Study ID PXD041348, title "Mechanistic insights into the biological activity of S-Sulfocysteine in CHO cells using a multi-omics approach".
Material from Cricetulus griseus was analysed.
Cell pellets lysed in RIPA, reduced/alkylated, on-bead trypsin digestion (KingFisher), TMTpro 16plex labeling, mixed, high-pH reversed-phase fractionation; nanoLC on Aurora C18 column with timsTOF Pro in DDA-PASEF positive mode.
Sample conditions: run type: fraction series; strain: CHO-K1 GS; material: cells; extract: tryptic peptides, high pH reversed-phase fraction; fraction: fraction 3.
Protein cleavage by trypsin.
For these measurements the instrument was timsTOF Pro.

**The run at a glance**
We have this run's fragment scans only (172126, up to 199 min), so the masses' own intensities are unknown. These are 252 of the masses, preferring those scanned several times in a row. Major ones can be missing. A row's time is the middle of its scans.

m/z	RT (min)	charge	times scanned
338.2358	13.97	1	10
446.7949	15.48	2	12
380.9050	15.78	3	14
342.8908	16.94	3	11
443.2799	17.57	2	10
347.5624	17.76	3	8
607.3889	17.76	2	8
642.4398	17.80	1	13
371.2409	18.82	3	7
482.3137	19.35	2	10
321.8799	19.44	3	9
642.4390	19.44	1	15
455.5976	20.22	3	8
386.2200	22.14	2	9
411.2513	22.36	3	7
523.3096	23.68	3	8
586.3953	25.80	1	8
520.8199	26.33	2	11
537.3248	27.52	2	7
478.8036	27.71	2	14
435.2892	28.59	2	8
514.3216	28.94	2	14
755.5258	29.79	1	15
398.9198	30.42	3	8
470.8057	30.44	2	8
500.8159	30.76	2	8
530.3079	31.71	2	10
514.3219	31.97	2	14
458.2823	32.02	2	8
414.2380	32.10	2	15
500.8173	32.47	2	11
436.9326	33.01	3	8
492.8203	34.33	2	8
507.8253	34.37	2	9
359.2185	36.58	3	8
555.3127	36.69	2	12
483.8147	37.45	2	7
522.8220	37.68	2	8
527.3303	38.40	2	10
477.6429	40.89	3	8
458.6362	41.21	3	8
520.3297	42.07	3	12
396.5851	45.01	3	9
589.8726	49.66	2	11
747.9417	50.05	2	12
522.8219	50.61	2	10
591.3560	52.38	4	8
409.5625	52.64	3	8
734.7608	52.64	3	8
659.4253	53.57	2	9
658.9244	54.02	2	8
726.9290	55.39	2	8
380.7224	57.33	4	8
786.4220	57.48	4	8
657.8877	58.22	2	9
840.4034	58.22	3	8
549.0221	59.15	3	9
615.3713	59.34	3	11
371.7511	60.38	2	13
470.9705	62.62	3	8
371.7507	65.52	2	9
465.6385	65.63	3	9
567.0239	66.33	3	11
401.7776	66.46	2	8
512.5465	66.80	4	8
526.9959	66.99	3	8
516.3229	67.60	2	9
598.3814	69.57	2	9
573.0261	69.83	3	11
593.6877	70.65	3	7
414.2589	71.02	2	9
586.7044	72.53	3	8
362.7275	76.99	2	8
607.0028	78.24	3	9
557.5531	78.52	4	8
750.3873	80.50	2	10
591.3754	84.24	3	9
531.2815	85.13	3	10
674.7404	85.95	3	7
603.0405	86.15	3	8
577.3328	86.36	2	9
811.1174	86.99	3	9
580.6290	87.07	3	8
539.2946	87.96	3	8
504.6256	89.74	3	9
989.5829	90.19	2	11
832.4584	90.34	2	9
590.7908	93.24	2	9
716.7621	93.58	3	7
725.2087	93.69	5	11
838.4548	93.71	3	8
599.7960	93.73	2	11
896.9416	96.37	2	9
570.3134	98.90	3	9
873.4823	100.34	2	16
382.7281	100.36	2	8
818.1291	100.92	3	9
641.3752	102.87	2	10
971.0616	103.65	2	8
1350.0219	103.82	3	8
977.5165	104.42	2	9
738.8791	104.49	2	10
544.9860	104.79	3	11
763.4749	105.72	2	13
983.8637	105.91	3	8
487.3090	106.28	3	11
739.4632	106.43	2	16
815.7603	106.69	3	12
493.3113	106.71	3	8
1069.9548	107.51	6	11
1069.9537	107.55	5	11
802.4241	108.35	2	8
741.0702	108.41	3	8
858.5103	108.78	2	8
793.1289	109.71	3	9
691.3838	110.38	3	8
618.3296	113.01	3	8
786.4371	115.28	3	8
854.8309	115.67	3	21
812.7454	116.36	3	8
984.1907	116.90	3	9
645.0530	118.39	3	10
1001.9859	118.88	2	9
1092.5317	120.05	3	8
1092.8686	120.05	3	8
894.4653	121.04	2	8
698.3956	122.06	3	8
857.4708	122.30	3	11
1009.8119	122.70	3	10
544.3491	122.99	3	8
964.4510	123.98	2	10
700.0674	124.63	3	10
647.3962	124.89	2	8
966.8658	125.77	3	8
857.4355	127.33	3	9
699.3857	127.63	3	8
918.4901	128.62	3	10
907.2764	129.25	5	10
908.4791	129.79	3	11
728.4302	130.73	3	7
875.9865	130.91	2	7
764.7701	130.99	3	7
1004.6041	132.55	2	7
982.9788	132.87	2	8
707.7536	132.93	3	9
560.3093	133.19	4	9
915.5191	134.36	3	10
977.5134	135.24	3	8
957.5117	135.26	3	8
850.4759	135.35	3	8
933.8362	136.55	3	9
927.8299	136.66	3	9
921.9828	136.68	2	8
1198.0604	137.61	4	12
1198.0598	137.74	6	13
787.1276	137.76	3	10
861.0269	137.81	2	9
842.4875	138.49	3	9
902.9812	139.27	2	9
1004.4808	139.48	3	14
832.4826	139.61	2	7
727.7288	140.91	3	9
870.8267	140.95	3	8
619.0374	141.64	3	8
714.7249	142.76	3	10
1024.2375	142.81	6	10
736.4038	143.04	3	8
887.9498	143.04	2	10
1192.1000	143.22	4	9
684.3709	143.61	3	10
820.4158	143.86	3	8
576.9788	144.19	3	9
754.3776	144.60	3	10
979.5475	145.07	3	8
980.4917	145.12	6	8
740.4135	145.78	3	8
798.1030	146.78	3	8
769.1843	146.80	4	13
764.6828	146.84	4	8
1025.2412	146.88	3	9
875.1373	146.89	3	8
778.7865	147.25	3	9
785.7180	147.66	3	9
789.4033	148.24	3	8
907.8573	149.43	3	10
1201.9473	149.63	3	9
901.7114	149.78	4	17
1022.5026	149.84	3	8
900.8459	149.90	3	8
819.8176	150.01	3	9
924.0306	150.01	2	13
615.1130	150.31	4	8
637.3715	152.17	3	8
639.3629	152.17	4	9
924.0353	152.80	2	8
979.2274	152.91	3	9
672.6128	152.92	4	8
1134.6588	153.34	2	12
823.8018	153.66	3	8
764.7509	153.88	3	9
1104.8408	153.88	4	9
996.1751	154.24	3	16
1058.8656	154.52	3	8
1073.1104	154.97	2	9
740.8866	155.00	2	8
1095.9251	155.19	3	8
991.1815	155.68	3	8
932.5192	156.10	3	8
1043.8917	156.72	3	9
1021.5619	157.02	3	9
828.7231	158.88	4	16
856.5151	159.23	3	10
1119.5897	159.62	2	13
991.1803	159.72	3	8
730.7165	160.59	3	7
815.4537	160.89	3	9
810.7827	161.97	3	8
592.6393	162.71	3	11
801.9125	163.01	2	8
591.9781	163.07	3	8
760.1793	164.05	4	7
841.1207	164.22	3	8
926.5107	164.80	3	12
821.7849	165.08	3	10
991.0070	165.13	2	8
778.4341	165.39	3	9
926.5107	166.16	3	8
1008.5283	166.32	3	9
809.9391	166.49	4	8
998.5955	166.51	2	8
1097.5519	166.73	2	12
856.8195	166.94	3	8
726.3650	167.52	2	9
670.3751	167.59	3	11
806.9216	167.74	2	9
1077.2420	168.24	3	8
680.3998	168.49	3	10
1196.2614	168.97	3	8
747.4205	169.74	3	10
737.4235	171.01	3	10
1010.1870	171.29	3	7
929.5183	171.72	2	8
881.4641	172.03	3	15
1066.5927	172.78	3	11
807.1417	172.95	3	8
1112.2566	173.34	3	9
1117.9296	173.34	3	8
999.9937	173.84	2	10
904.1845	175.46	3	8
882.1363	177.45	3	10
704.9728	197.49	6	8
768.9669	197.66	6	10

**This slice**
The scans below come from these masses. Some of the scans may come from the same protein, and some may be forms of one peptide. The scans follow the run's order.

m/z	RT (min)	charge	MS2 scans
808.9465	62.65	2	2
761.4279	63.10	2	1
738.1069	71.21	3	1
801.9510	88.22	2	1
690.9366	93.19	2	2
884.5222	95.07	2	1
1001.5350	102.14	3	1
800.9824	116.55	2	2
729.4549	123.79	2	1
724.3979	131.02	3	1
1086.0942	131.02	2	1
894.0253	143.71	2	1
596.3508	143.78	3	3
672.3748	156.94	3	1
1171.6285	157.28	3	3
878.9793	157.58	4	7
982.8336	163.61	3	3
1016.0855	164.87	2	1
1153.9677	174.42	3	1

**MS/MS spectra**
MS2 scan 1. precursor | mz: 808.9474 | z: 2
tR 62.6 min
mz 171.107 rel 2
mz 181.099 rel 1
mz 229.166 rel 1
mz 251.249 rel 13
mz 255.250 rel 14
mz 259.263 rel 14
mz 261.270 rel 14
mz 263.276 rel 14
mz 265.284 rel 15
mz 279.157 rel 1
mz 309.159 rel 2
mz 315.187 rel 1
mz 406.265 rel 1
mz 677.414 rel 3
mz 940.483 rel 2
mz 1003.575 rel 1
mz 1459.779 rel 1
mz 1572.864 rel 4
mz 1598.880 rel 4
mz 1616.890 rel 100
Ion assignments:
- 940.483: y_9
- 406.265: b_1
- 677.414: b_4
- 1003.575: b_7
- 1616.890: precursor
Putative IDs:
- [TMTpro]-TLGTPTQPGSTPR - high
From: Nucleoporin NUP53 (H671_6g15446, A0A061I2L2)

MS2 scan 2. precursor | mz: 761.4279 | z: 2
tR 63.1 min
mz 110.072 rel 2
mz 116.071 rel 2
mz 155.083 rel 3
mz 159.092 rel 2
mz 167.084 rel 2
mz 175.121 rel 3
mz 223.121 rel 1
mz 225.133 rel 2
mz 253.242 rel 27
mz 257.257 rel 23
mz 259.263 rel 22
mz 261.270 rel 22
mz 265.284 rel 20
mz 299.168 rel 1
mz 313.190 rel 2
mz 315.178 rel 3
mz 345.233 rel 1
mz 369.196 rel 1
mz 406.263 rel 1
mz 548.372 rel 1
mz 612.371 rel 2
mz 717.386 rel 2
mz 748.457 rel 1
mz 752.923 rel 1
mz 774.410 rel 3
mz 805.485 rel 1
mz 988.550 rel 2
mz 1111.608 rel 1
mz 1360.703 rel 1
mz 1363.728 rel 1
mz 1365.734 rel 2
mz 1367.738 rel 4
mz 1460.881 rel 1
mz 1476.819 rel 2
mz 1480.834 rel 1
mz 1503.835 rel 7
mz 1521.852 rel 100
Ion assignments:
- 175.121: y_1
- 717.386: y_7
- 774.410: y_8
- 988.550: y_10
- 406.263: b_1
- 748.457: b_4
- 805.485: b_5
- 752.923: precursor-NH3++
Putative IDs:
- [TMTpro]-TQTLGPSASVTR - high
From: Proliferation marker protein Ki-67 isoform X4 (Mki67, A0A9J7JL39)

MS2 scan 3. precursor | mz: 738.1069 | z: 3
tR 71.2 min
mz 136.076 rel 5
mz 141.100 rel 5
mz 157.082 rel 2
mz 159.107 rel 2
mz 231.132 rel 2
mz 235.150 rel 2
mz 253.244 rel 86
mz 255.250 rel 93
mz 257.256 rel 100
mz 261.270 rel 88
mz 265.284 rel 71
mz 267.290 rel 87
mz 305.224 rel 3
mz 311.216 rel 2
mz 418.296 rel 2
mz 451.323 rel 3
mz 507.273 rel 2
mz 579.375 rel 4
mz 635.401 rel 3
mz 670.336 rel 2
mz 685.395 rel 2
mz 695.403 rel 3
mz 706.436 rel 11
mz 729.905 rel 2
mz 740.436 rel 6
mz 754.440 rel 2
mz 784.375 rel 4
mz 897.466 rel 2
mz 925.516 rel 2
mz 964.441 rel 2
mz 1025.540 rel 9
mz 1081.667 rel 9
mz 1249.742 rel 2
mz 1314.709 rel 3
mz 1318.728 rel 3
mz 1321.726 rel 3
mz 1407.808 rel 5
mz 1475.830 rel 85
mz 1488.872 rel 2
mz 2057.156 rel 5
Ion assignments:
- 451.323: y_1
- 706.436: y_4
- 1081.667: b_4
- 1249.742: b_6
- 1407.808: b_8
- 695.403: b_8-H2O++
- 1488.872: b_9-H2O
Putative IDs:
- [TMTpro]-QK[TMTpro]TDPAASVPASK[TMTpro] - high
From: Proliferation marker protein Ki-67 isoform X4 (Mki67, A0A9J7JL39)

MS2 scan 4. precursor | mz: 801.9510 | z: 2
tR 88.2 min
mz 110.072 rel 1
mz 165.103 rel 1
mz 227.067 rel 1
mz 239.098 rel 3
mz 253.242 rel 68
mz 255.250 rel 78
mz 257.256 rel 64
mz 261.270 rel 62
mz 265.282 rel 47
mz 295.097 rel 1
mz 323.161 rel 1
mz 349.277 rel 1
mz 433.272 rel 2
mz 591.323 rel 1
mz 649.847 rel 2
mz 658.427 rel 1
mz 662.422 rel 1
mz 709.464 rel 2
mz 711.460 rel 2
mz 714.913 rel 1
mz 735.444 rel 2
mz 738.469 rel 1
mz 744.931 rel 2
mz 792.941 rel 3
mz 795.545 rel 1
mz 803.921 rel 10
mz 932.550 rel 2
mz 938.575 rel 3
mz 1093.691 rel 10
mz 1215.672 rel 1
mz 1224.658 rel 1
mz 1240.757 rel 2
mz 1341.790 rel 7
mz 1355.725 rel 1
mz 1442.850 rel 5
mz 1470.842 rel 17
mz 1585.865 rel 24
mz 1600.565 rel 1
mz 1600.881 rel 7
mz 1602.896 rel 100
Ion assignments:
- 433.272: b_1
- 1093.691: b_4
- 1240.757: b_5
- 1341.790: b_6
- 1470.842: b_7
- 1442.850: a_7
- 792.941: precursor-H2O++
- 1602.896: precursor
Putative IDs:
- [TMTpro]-QK[TMTpro]LDFTEN - moderate
From: Proliferation marker protein Ki-67 isoform X4 (Mki67, A0A9J7JL39), if the peptide is right

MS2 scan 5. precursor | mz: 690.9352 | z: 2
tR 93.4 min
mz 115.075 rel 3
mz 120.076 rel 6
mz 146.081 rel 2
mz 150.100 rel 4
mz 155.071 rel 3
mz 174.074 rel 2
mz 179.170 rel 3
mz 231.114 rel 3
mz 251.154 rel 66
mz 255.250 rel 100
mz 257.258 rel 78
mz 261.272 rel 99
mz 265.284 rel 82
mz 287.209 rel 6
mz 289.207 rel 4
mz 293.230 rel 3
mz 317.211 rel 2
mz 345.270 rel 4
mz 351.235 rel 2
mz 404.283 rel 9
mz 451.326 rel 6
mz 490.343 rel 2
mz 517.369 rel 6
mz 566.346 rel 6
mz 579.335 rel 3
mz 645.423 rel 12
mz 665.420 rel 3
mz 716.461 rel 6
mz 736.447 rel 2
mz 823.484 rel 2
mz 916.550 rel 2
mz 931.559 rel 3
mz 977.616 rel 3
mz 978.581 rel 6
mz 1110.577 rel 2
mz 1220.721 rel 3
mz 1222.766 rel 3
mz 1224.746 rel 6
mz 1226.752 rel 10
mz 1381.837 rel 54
Ion assignments:
- 451.326: y_1
- 566.346: y_2
- 665.420: y_3
- 736.447: y_4
- 404.283: b_1
- 517.369: b_2
- 645.423: b_3
- 716.461: b_4
Putative IDs:
- [TMTpro]-VLQAVDK[TMTpro] - high
From: GPN-loop GTPase 2 (Gpn2, A0A061IEV6)

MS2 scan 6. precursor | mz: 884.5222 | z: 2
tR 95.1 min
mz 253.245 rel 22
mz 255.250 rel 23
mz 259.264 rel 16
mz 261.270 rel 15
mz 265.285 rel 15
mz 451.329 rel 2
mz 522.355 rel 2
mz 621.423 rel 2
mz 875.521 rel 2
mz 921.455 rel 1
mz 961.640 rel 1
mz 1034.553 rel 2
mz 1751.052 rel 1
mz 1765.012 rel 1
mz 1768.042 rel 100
Ion assignments:
- 522.355: y_2
- 621.423: y_3
- 961.640: y_6
- 921.455: b_7
- 875.521: precursor-H2O++
- 1768.042: precursor
Putative IDs:
- [TMTpro]-SGASEANLIVAK[TMTpro] - high
From: Proliferation marker protein Ki-67 isoform X4 (Mki67, A0A9J7JL39)

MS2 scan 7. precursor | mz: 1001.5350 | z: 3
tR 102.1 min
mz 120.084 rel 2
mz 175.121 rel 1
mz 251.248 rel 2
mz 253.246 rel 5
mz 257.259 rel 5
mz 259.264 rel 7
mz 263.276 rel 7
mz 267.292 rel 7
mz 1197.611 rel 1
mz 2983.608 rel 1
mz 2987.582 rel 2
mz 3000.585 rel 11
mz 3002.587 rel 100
Ion assignments:
- 175.121: y_1
- 3002.587: precursor
Putative IDs:
- [TMTpro]-TTSPDLFESQPLTSASSK[TMTpro]PSSAR - low
From: Mitogen-activated protein kinase 7 (I79_001733, G3GVJ3), if the peptide is right

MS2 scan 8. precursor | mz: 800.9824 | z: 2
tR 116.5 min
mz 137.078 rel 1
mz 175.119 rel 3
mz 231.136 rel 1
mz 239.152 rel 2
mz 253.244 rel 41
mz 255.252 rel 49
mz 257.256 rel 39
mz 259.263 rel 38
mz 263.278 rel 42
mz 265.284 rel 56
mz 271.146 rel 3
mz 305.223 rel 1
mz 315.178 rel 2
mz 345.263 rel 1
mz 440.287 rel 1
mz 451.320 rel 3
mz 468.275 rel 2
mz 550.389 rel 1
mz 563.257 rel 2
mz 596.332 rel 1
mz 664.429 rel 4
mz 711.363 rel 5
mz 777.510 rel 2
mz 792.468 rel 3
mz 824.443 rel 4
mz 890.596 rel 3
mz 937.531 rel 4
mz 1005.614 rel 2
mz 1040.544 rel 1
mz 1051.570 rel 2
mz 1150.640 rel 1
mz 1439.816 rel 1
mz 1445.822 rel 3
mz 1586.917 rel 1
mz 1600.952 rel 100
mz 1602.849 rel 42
Ion assignments:
- 451.320: y_1
- 550.389: y_2
- 664.429: y_3
- 777.510: y_4
- 824.443: b_5
- 937.531: b_6
- 1051.570: b_7
- 1150.640: b_8
- 792.468: precursor-NH3++
- 1600.952: precursor
Putative IDs:
- [TMTpro]-DLFGSLNVK[TMTpro] - high
From: Lipid transferase CIDEB (Cideb, G3HDI6)

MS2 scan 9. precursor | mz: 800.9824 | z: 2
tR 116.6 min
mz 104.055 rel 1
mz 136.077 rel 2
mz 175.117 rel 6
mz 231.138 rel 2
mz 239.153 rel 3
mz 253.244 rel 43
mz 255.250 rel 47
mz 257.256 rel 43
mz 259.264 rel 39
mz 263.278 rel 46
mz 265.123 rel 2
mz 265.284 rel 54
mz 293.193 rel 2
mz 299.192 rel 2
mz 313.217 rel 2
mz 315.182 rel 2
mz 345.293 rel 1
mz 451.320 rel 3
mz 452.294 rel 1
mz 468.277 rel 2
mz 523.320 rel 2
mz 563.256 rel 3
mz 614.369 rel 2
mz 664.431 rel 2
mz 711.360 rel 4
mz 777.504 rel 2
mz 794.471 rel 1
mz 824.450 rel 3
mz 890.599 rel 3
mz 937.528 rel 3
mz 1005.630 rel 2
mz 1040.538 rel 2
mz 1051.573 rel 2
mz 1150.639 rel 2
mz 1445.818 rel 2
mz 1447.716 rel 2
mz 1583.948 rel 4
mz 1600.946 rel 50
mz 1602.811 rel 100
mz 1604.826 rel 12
Same precursor as scan 8 and at about the same time. Recurring here: that scan's b_5, b_6, b_7, b_8, y_1, y_3 and y_4.
Ion assignments:
- 451.320: y_1
- 664.431: y_3
- 777.504: y_4
- 824.450: b_5
- 937.528: b_6
- 1051.573: b_7
- 1150.639: b_8
- 1600.946: precursor
Putative IDs:
- [TMTpro]-DLFGSLNVK[TMTpro] - moderate
From: Lipid transferase CIDEB (Cideb, G3HDI6), if the peptide is right

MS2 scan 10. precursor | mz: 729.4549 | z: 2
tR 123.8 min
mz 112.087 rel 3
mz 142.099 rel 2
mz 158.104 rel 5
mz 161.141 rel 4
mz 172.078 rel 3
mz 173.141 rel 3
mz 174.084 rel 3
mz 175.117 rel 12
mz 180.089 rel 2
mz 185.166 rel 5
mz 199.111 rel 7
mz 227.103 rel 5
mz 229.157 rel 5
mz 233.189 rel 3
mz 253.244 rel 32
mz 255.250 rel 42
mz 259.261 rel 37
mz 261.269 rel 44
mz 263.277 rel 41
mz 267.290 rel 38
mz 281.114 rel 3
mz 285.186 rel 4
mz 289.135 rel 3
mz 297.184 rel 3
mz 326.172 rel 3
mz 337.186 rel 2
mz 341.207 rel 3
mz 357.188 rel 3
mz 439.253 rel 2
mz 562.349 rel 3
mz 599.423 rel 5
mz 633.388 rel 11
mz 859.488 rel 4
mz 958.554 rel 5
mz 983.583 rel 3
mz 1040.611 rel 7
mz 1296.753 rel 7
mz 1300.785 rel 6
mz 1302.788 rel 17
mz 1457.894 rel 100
Ion assignments:
- 175.117: y_1
- 599.423: y_5
- 983.583: y_9
- 1040.611: y_10
- 562.349: b_3
- 633.388: b_4
- 859.488: b_6
- 958.554: b_7
- 1457.894: precursor
- 112.087: imm R-NH3
Putative IDs:
- [TMTpro]-LGSAPEVLLVR - high
From: Tripartite motif-containing protein 3 (H671_3g9021, A0A061IDS9)

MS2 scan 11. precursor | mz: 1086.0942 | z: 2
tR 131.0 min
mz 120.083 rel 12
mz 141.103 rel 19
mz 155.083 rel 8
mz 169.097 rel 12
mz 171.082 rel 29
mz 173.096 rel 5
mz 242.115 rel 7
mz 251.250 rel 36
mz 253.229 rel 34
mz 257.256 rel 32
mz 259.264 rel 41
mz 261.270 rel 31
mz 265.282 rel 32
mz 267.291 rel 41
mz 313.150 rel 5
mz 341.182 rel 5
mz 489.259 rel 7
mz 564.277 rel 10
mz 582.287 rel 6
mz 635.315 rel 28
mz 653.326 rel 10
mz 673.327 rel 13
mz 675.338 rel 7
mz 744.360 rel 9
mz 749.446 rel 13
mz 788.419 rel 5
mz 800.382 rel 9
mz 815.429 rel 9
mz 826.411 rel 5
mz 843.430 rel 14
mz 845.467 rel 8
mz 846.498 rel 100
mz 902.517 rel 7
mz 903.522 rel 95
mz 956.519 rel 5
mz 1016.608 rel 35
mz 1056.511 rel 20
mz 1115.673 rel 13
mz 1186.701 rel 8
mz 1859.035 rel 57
Ion assignments:
- 749.446: y_5
- 846.498: y_6
- 903.522: y_7
- 1016.608: y_8
- 1115.673: y_9
- 1186.701: y_10
- 1859.035: y_17
- 242.115: b_3
- 313.150: b_4
- 582.287: b_7
- 653.326: b_8
- 1056.511: b_12
- 564.277: b_7-H2O
- 635.315: b_8-H2O
- 141.103: int. AP-CO
- 155.083: int. GP
- 169.097: int. AP
- 341.182: int. APAT
- 120.083: imm F
Putative IDs:
- [Acetyl]-AGAAPATAFGQAVIGPPGSGK[TMTpro] - very high
From: GPN-loop GTPase 2 (Gpn2, A0A061IEV6)

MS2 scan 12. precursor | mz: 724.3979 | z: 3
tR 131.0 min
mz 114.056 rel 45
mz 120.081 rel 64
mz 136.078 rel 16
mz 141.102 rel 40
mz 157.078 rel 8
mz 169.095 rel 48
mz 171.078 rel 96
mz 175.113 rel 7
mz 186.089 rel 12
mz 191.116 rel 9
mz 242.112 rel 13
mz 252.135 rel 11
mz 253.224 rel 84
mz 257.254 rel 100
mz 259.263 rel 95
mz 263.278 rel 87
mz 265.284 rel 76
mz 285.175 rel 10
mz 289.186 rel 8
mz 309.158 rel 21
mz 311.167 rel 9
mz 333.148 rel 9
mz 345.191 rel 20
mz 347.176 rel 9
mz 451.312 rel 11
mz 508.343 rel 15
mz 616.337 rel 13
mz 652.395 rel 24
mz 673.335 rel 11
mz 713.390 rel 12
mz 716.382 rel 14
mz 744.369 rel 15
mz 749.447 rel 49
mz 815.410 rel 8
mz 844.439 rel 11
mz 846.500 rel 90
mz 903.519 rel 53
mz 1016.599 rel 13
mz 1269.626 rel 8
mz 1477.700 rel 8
The same neutral mass as scan 11, in a different charge state and at about the same time. Recurring here: scan 11's b_3, y_5, y_6, y_7 and y_8.
Ion assignments:
- 451.312: y_1
- 508.343: y_2
- 652.395: y_4
- 749.447: y_5
- 846.500: y_6
- 903.519: y_7
- 1016.599: y_8
- 114.056: b_1
- 171.078: b_2
- 242.112: b_3
- 289.186: y_3-H2O++
- 252.135: int. GPP
- 309.158: int. GPPG
- 120.081: imm F
Putative IDs:
- [Acetyl]-AGAAPATAFGQAVIGPPGSGK[TMTpro] - very high
From: GPN-loop GTPase 2 (Gpn2, A0A061IEV6)

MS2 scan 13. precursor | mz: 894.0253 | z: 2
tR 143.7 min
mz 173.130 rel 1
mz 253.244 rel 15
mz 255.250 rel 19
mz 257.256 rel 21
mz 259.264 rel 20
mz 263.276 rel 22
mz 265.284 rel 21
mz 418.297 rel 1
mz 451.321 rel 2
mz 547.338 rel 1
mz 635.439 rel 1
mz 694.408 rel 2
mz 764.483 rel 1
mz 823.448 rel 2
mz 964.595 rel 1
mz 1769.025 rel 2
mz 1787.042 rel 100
Ion assignments:
- 451.321: y_1
- 635.439: y_3
- 764.483: y_4
- 964.595: y_6
- 418.297: b_1
- 547.338: b_2
- 694.408: b_3
- 823.448: b_4
- 1787.042: precursor
Putative IDs:
- [TMTpro]-LEFESLEALK[TMTpro] - high
From: Anoctamin (Ano10, A0A9J7GW01)

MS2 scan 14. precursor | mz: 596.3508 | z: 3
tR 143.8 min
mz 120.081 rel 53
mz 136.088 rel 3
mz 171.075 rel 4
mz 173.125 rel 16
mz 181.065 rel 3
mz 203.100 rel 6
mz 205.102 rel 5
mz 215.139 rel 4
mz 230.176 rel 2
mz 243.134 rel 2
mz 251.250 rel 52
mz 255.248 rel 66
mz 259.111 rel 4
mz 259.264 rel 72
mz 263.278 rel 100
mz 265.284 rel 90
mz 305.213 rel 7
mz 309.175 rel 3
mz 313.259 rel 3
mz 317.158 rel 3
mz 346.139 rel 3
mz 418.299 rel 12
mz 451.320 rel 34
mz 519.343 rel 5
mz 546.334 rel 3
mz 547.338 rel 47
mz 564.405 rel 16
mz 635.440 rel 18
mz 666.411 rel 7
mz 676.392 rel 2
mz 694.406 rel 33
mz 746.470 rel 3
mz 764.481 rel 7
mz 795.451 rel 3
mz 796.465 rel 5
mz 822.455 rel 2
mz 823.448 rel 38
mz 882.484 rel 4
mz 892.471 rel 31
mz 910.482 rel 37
The same neutral mass as scan 13, at another charge and at about the same time. Shared peaks include scan 13's b_1, b_2, b_3, b_4, y_1, y_3 and y_4.
Ion assignments:
- 451.320: y_1
- 564.405: y_2
- 635.440: y_3
- 764.481: y_4
- 418.299: b_1
- 547.338: b_2
- 694.406: b_3
- 823.448: b_4
- 910.482: b_5
- 746.470: y_4-H2O
- 676.392: b_3-H2O
- 892.471: b_5-H2O
- 519.343: a_2
- 666.411: a_3
- 795.451: a_4
- 882.484: a_5
- 215.139: int. LE-CO
- 243.134: int. LE
- 120.081: imm F
- 305.213: tag ion
Putative IDs:
- [TMTpro]-LEFESLEALK[TMTpro] - very high
From: Anoctamin (Ano10, A0A9J7GW01)

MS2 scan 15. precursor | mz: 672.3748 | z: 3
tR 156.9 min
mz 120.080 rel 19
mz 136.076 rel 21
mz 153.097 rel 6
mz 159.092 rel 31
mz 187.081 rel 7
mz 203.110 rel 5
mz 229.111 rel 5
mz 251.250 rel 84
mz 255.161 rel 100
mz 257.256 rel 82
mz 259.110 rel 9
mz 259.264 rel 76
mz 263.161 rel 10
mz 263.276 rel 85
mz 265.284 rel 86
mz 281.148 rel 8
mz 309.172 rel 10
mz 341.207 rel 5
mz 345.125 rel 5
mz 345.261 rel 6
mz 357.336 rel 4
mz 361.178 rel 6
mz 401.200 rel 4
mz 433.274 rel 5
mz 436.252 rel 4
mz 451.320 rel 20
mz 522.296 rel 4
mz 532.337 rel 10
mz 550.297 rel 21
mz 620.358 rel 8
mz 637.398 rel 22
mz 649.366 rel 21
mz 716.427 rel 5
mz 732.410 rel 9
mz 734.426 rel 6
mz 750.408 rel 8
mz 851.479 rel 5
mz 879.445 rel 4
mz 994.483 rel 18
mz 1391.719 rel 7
Ion assignments:
- 451.320: y_1
- 637.398: y_2
- 436.252: b_1
- 550.297: b_2
- 649.366: b_3
- 750.408: b_4
- 879.445: b_5
- 994.483: b_6
- 732.410: b_4-H2O
- 522.296: a_2
- 159.092: imm W
Putative IDs:
- [TMTpro]-MNVTEDLSALWK[TMTpro] - very high
From: Proliferation marker protein Ki-67 isoform X4 (Mki67, A0A9J7JL39)

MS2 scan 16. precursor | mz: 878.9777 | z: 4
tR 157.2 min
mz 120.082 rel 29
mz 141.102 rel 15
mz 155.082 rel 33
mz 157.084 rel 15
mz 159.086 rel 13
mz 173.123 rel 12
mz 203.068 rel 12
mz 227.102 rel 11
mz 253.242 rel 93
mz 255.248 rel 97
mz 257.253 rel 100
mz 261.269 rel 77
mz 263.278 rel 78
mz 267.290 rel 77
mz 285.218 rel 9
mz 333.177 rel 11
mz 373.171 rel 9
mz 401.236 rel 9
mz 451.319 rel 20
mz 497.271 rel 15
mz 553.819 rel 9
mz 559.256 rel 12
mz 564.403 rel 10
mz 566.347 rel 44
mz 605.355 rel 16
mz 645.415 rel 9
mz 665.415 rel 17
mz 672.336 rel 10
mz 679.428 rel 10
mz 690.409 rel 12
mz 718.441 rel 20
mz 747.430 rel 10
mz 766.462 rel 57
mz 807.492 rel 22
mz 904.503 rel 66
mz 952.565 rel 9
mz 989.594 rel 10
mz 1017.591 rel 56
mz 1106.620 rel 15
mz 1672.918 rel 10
Ion assignments:
- 451.319: y_1
- 566.347: y_2
- 665.415: y_3
- 766.462: y_4
- 952.565: y_6
- 605.355: b_3
- 718.441: b_4
- 904.503: b_6
- 1017.591: b_7
- 989.594: a_7
- 373.171: int. TPSS
- 672.336: int. PGFQEL
- 120.082: imm F
Putative IDs:
- [TMTpro]-AQTLEGLPGFQELSQTPSSAVDSVTVDK[TMTpro] - high
From: Proliferation marker protein Ki-67 isoform X4 (Mki67, A0A9J7JL39)
Probable second peptide in the scan: [TMTpro]-TGQVGVM[Oxidation]LPEVQLPEGELPAQAAAGADLK[TMTpro] (4+, m/z 879.23): y_2 564.403, y_3 679.428, b_4 690.409, b_5 747.430, y_5 807.492, b_8 1106.620, b_13 1672.918

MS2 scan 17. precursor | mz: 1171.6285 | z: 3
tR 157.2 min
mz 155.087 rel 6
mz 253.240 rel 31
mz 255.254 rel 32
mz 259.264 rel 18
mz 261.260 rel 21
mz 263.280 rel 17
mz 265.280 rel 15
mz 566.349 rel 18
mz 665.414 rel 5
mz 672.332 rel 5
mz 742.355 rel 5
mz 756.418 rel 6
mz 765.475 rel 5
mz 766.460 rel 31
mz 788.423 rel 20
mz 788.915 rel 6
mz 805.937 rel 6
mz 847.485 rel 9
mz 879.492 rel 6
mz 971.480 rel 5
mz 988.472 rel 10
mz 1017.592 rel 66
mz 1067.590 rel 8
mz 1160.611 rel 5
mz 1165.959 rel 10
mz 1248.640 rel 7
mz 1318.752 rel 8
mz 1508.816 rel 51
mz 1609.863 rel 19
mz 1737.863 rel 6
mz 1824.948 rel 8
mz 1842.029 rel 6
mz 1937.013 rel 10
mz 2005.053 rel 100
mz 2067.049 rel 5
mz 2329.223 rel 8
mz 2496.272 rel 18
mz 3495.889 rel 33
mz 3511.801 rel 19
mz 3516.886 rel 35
The same neutral mass as scan 16, in a different charge state and at about the same time. Shared peaks include that scan's b_7, y_2, y_3 and y_4.
Ion assignments:
- 566.349: y_2
- 665.414: y_3
- 766.460: y_4
- 1067.590: y_7
- 1508.816: y_12
- 1609.863: y_13
- 1824.948: y_15
- 2067.049: y_17
- 2496.272: y_21
- 1248.640: y_21++
- 847.485: b_5
- 1017.592: b_7
- 2005.053: b_16
- 2329.223: b_20-H2O
- 1165.959: precursor-NH3+++
- 672.332: int. PGFQEL
Putative IDs:
- [TMTpro]-AQTLEGLPGFQELSQTPSSAVDSVTVDK[TMTpro] - high
From: Proliferation marker protein Ki-67 isoform X4 (Mki67, A0A9J7JL39)

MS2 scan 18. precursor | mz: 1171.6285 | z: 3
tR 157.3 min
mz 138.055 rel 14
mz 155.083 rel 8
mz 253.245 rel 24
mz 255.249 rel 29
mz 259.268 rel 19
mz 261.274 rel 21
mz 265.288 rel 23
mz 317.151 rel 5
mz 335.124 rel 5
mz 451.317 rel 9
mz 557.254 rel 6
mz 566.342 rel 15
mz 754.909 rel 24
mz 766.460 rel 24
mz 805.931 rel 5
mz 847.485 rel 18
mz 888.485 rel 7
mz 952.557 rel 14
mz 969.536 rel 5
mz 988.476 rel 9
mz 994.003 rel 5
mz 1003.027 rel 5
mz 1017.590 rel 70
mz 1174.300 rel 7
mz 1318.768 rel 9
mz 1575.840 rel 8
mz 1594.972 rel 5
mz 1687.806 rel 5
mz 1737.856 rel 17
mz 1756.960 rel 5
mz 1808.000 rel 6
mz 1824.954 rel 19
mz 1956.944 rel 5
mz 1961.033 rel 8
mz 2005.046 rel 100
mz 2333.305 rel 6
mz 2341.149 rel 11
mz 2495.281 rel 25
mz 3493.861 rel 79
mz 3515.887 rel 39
Same precursor as scan 17 and at about the same time. Shared peaks include that scan's b_5, b_7, b_16, y_2, y_4 and y_15.
Ion assignments:
- 451.317: y_1
- 566.342: y_2
- 766.460: y_4
- 952.557: y_6
- 754.909: y_12++
- 1824.954: y_15
- 969.536: y_16++
- 847.485: b_5
- 1017.590: b_7
- 1575.840: b_12
- 2005.046: b_16
- 155.083: int. PG
- 557.254: int. PSSAVD
Putative IDs:
- [TMTpro]-AQTLEGLPGFQELSQTPSSAVDSVTVDK[TMTpro] - high
From: Proliferation marker protein Ki-67 isoform X4 (Mki67, A0A9J7JL39)

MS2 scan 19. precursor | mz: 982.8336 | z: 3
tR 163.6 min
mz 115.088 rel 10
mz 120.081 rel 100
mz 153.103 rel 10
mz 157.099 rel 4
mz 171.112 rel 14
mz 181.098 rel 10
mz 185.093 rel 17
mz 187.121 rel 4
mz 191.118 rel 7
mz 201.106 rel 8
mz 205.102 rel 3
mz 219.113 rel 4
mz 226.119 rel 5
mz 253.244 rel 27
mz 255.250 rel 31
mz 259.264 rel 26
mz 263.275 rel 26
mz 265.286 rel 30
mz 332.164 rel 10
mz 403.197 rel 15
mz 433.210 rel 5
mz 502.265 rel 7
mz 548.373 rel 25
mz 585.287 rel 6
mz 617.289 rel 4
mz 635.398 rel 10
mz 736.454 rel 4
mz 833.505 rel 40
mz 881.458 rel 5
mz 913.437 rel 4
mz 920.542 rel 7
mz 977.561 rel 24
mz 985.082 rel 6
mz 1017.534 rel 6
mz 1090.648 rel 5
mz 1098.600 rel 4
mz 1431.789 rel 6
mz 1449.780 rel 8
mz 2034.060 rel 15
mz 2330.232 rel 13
Ion assignments:
- 548.373: y_2
- 635.398: y_3
- 736.454: y_4
- 833.505: y_5
- 920.542: y_6
- 977.561: y_7
- 1090.648: y_8
- 1449.780: y_11
- 2034.060: y_17
- 1017.534: y_17++
- 2330.232: y_20
- 185.093: b_2
- 332.164: b_3
- 403.197: b_4
- 502.265: b_5
- 617.289: b_6
- 913.437: b_9
- 1431.789: y_11-H2O
- 157.099: a_2
- 171.112: int. AV
- 191.118: int. AF-CO
- 219.113: int. AF
- 226.119: int. PQ
- 433.210: int. FAVD
- 585.287: int. PTLGSE
- 120.081: imm F
Putative IDs:
- [Acetyl]-AAFAVDPQAPTLGSEPMMLGSPTSPK[TMTpro] - very high
From: Nucleoporin NUP53 (H671_6g15446, A0A061I2L2)

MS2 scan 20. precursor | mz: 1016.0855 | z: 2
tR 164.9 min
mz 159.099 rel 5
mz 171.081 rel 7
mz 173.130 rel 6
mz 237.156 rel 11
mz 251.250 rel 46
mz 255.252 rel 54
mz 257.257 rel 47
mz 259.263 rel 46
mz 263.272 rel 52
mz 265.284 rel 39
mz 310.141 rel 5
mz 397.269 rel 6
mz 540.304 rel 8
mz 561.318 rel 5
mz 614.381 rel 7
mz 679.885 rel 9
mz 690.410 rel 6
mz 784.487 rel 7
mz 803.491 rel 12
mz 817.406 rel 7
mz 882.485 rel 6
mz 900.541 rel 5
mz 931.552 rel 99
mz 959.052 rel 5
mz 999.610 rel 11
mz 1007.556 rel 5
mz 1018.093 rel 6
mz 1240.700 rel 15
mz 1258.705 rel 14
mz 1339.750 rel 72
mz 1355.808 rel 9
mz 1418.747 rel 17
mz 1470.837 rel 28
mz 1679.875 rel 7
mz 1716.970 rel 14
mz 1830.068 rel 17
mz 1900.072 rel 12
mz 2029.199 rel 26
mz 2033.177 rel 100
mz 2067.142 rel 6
Ion assignments:
- 561.318: y_5
- 690.410: b_4
- 803.491: b_5
- 931.552: b_6
- 1258.705: b_9
- 1470.837: b_11
- 1900.072: b_15
- 1240.700: b_9-H2O
- 1339.750: b_10-H2O
- 1007.556: precursor-NH3++
- 540.304: int. PETVI
Putative IDs:
- [TMTpro]-SINALQPETVIITQSL - high
From: Proliferation marker protein Ki-67 isoform X4 (Mki67, A0A9J7JL39)

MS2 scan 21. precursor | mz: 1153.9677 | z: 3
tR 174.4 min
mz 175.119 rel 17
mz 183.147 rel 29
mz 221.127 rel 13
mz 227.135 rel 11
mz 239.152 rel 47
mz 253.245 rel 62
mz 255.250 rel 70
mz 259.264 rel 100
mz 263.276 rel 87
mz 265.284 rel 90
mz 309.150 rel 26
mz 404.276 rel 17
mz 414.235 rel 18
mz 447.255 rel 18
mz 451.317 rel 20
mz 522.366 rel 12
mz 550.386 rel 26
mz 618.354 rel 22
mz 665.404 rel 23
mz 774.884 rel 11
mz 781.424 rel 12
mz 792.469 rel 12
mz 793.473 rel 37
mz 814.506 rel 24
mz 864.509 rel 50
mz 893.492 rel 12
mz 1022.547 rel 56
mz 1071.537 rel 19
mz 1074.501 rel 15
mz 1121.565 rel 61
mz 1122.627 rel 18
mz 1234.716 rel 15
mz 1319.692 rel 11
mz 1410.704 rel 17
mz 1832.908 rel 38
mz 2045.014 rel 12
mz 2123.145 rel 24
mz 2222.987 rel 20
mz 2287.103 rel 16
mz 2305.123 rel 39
Ion assignments:
- 451.317: y_1
- 550.386: y_2
- 665.404: y_3
- 793.473: y_4
- 864.509: y_5
- 814.506: y_12++
- 404.276: b_1
- 792.469: b_5
- 1410.704: b_10
- 1832.908: b_14
- 522.366: int. PLVVI
Putative IDs:
- [TMTpro]-VTLSSLDTC[Carbamidomethyl]ESSFTPLVVIELAQDVK[TMTpro] - high
From: Anoctamin (Ano10, A0A9J7GW01)

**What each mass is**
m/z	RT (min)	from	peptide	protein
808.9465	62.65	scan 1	[TMTpro]-TLGTPTQPGSTPR	Nucleoporin NUP53 (A0A061I2L2)
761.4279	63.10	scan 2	[TMTpro]-TQTLGPSASVTR	Mki67
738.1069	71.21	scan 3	[TMTpro]-QK[TMTpro]TDPAASVPASK[TMTpro]	Mki67
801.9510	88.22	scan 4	[TMTpro]-QK[TMTpro]LDFTEN (uncertain)	Mki67, if the peptide is right
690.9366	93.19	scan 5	[TMTpro]-VLQAVDK[TMTpro]	Gpn2
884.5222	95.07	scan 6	[TMTpro]-SGASEANLIVAK[TMTpro]	Mki67
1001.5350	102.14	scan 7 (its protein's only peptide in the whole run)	[TMTpro]-TTSPDLFESQPLTSASSK[TMTpro]PSSAR (uncertain)	Mitogen-activated protein kinase 7 (G3GVJ3), if the peptide is right (rests on one peptide)
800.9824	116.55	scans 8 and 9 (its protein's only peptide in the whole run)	[TMTpro]-DLFGSLNVK[TMTpro]	Cideb (rests on one peptide)
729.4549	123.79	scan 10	[TMTpro]-LGSAPEVLLVR	Tripartite motif-containing protein 3 (A0A061IDS9)
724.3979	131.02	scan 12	[Acetyl]-AGAAPATAFGQAVIGPPGSGK[TMTpro]	Gpn2
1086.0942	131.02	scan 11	[Acetyl]-AGAAPATAFGQAVIGPPGSGK[TMTpro]	Gpn2
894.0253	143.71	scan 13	[TMTpro]-LEFESLEALK[TMTpro]	Ano10
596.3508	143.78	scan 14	[TMTpro]-LEFESLEALK[TMTpro]	Ano10
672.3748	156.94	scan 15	[TMTpro]-MNVTEDLSALWK[TMTpro]	Mki67
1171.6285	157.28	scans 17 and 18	[TMTpro]-AQTLEGLPGFQELSQTPSSAVDSVTVDK[TMTpro]	Mki67
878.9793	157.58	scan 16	[TMTpro]-AQTLEGLPGFQELSQTPSSAVDSVTVDK[TMTpro]	Mki67
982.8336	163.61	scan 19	[Acetyl]-AAFAVDPQAPTLGSEPMMLGSPTSPK[TMTpro]	Nucleoporin NUP53 (A0A061I2L2)
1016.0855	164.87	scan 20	[TMTpro]-SINALQPETVIITQSL	Mki67
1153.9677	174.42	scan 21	[TMTpro]-VTLSSLDTC[Carbamidomethyl]ESSFTPLVVIELAQDVK[TMTpro]	Ano10

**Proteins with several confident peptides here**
- Scans 1 and 19: 2 peptides of Nucleoporin NUP53 (H671_6g15446, A0A061I2L2). These scans cover residues 2-27 and 268-280 of its 333 residues.
- Scans 2, 3, 6, 15, 16, 17, 18 and 20: 6 peptides of Proliferation marker protein Ki-67 isoform X4 (Mki67, A0A9J7JL39). These scans cover residues 607-618, 1856-1871, 2001-2012, 2158-2169, 2909-2936 and 3110-3122 of its 3583 residues. Scan 4 may belong here too.
- Scans 5, 11 and 12: 2 peptides of GPN-loop GTPase 2 (Gpn2, A0A061IEV6). These scans cover residues 2-22 and 251-257 of its 310 residues.
- Scans 13, 14 and 21: 2 peptides of Anoctamin (Ano10, A0A9J7GW01). These scans cover residues 15-40 and 639-648 of its 777 residues.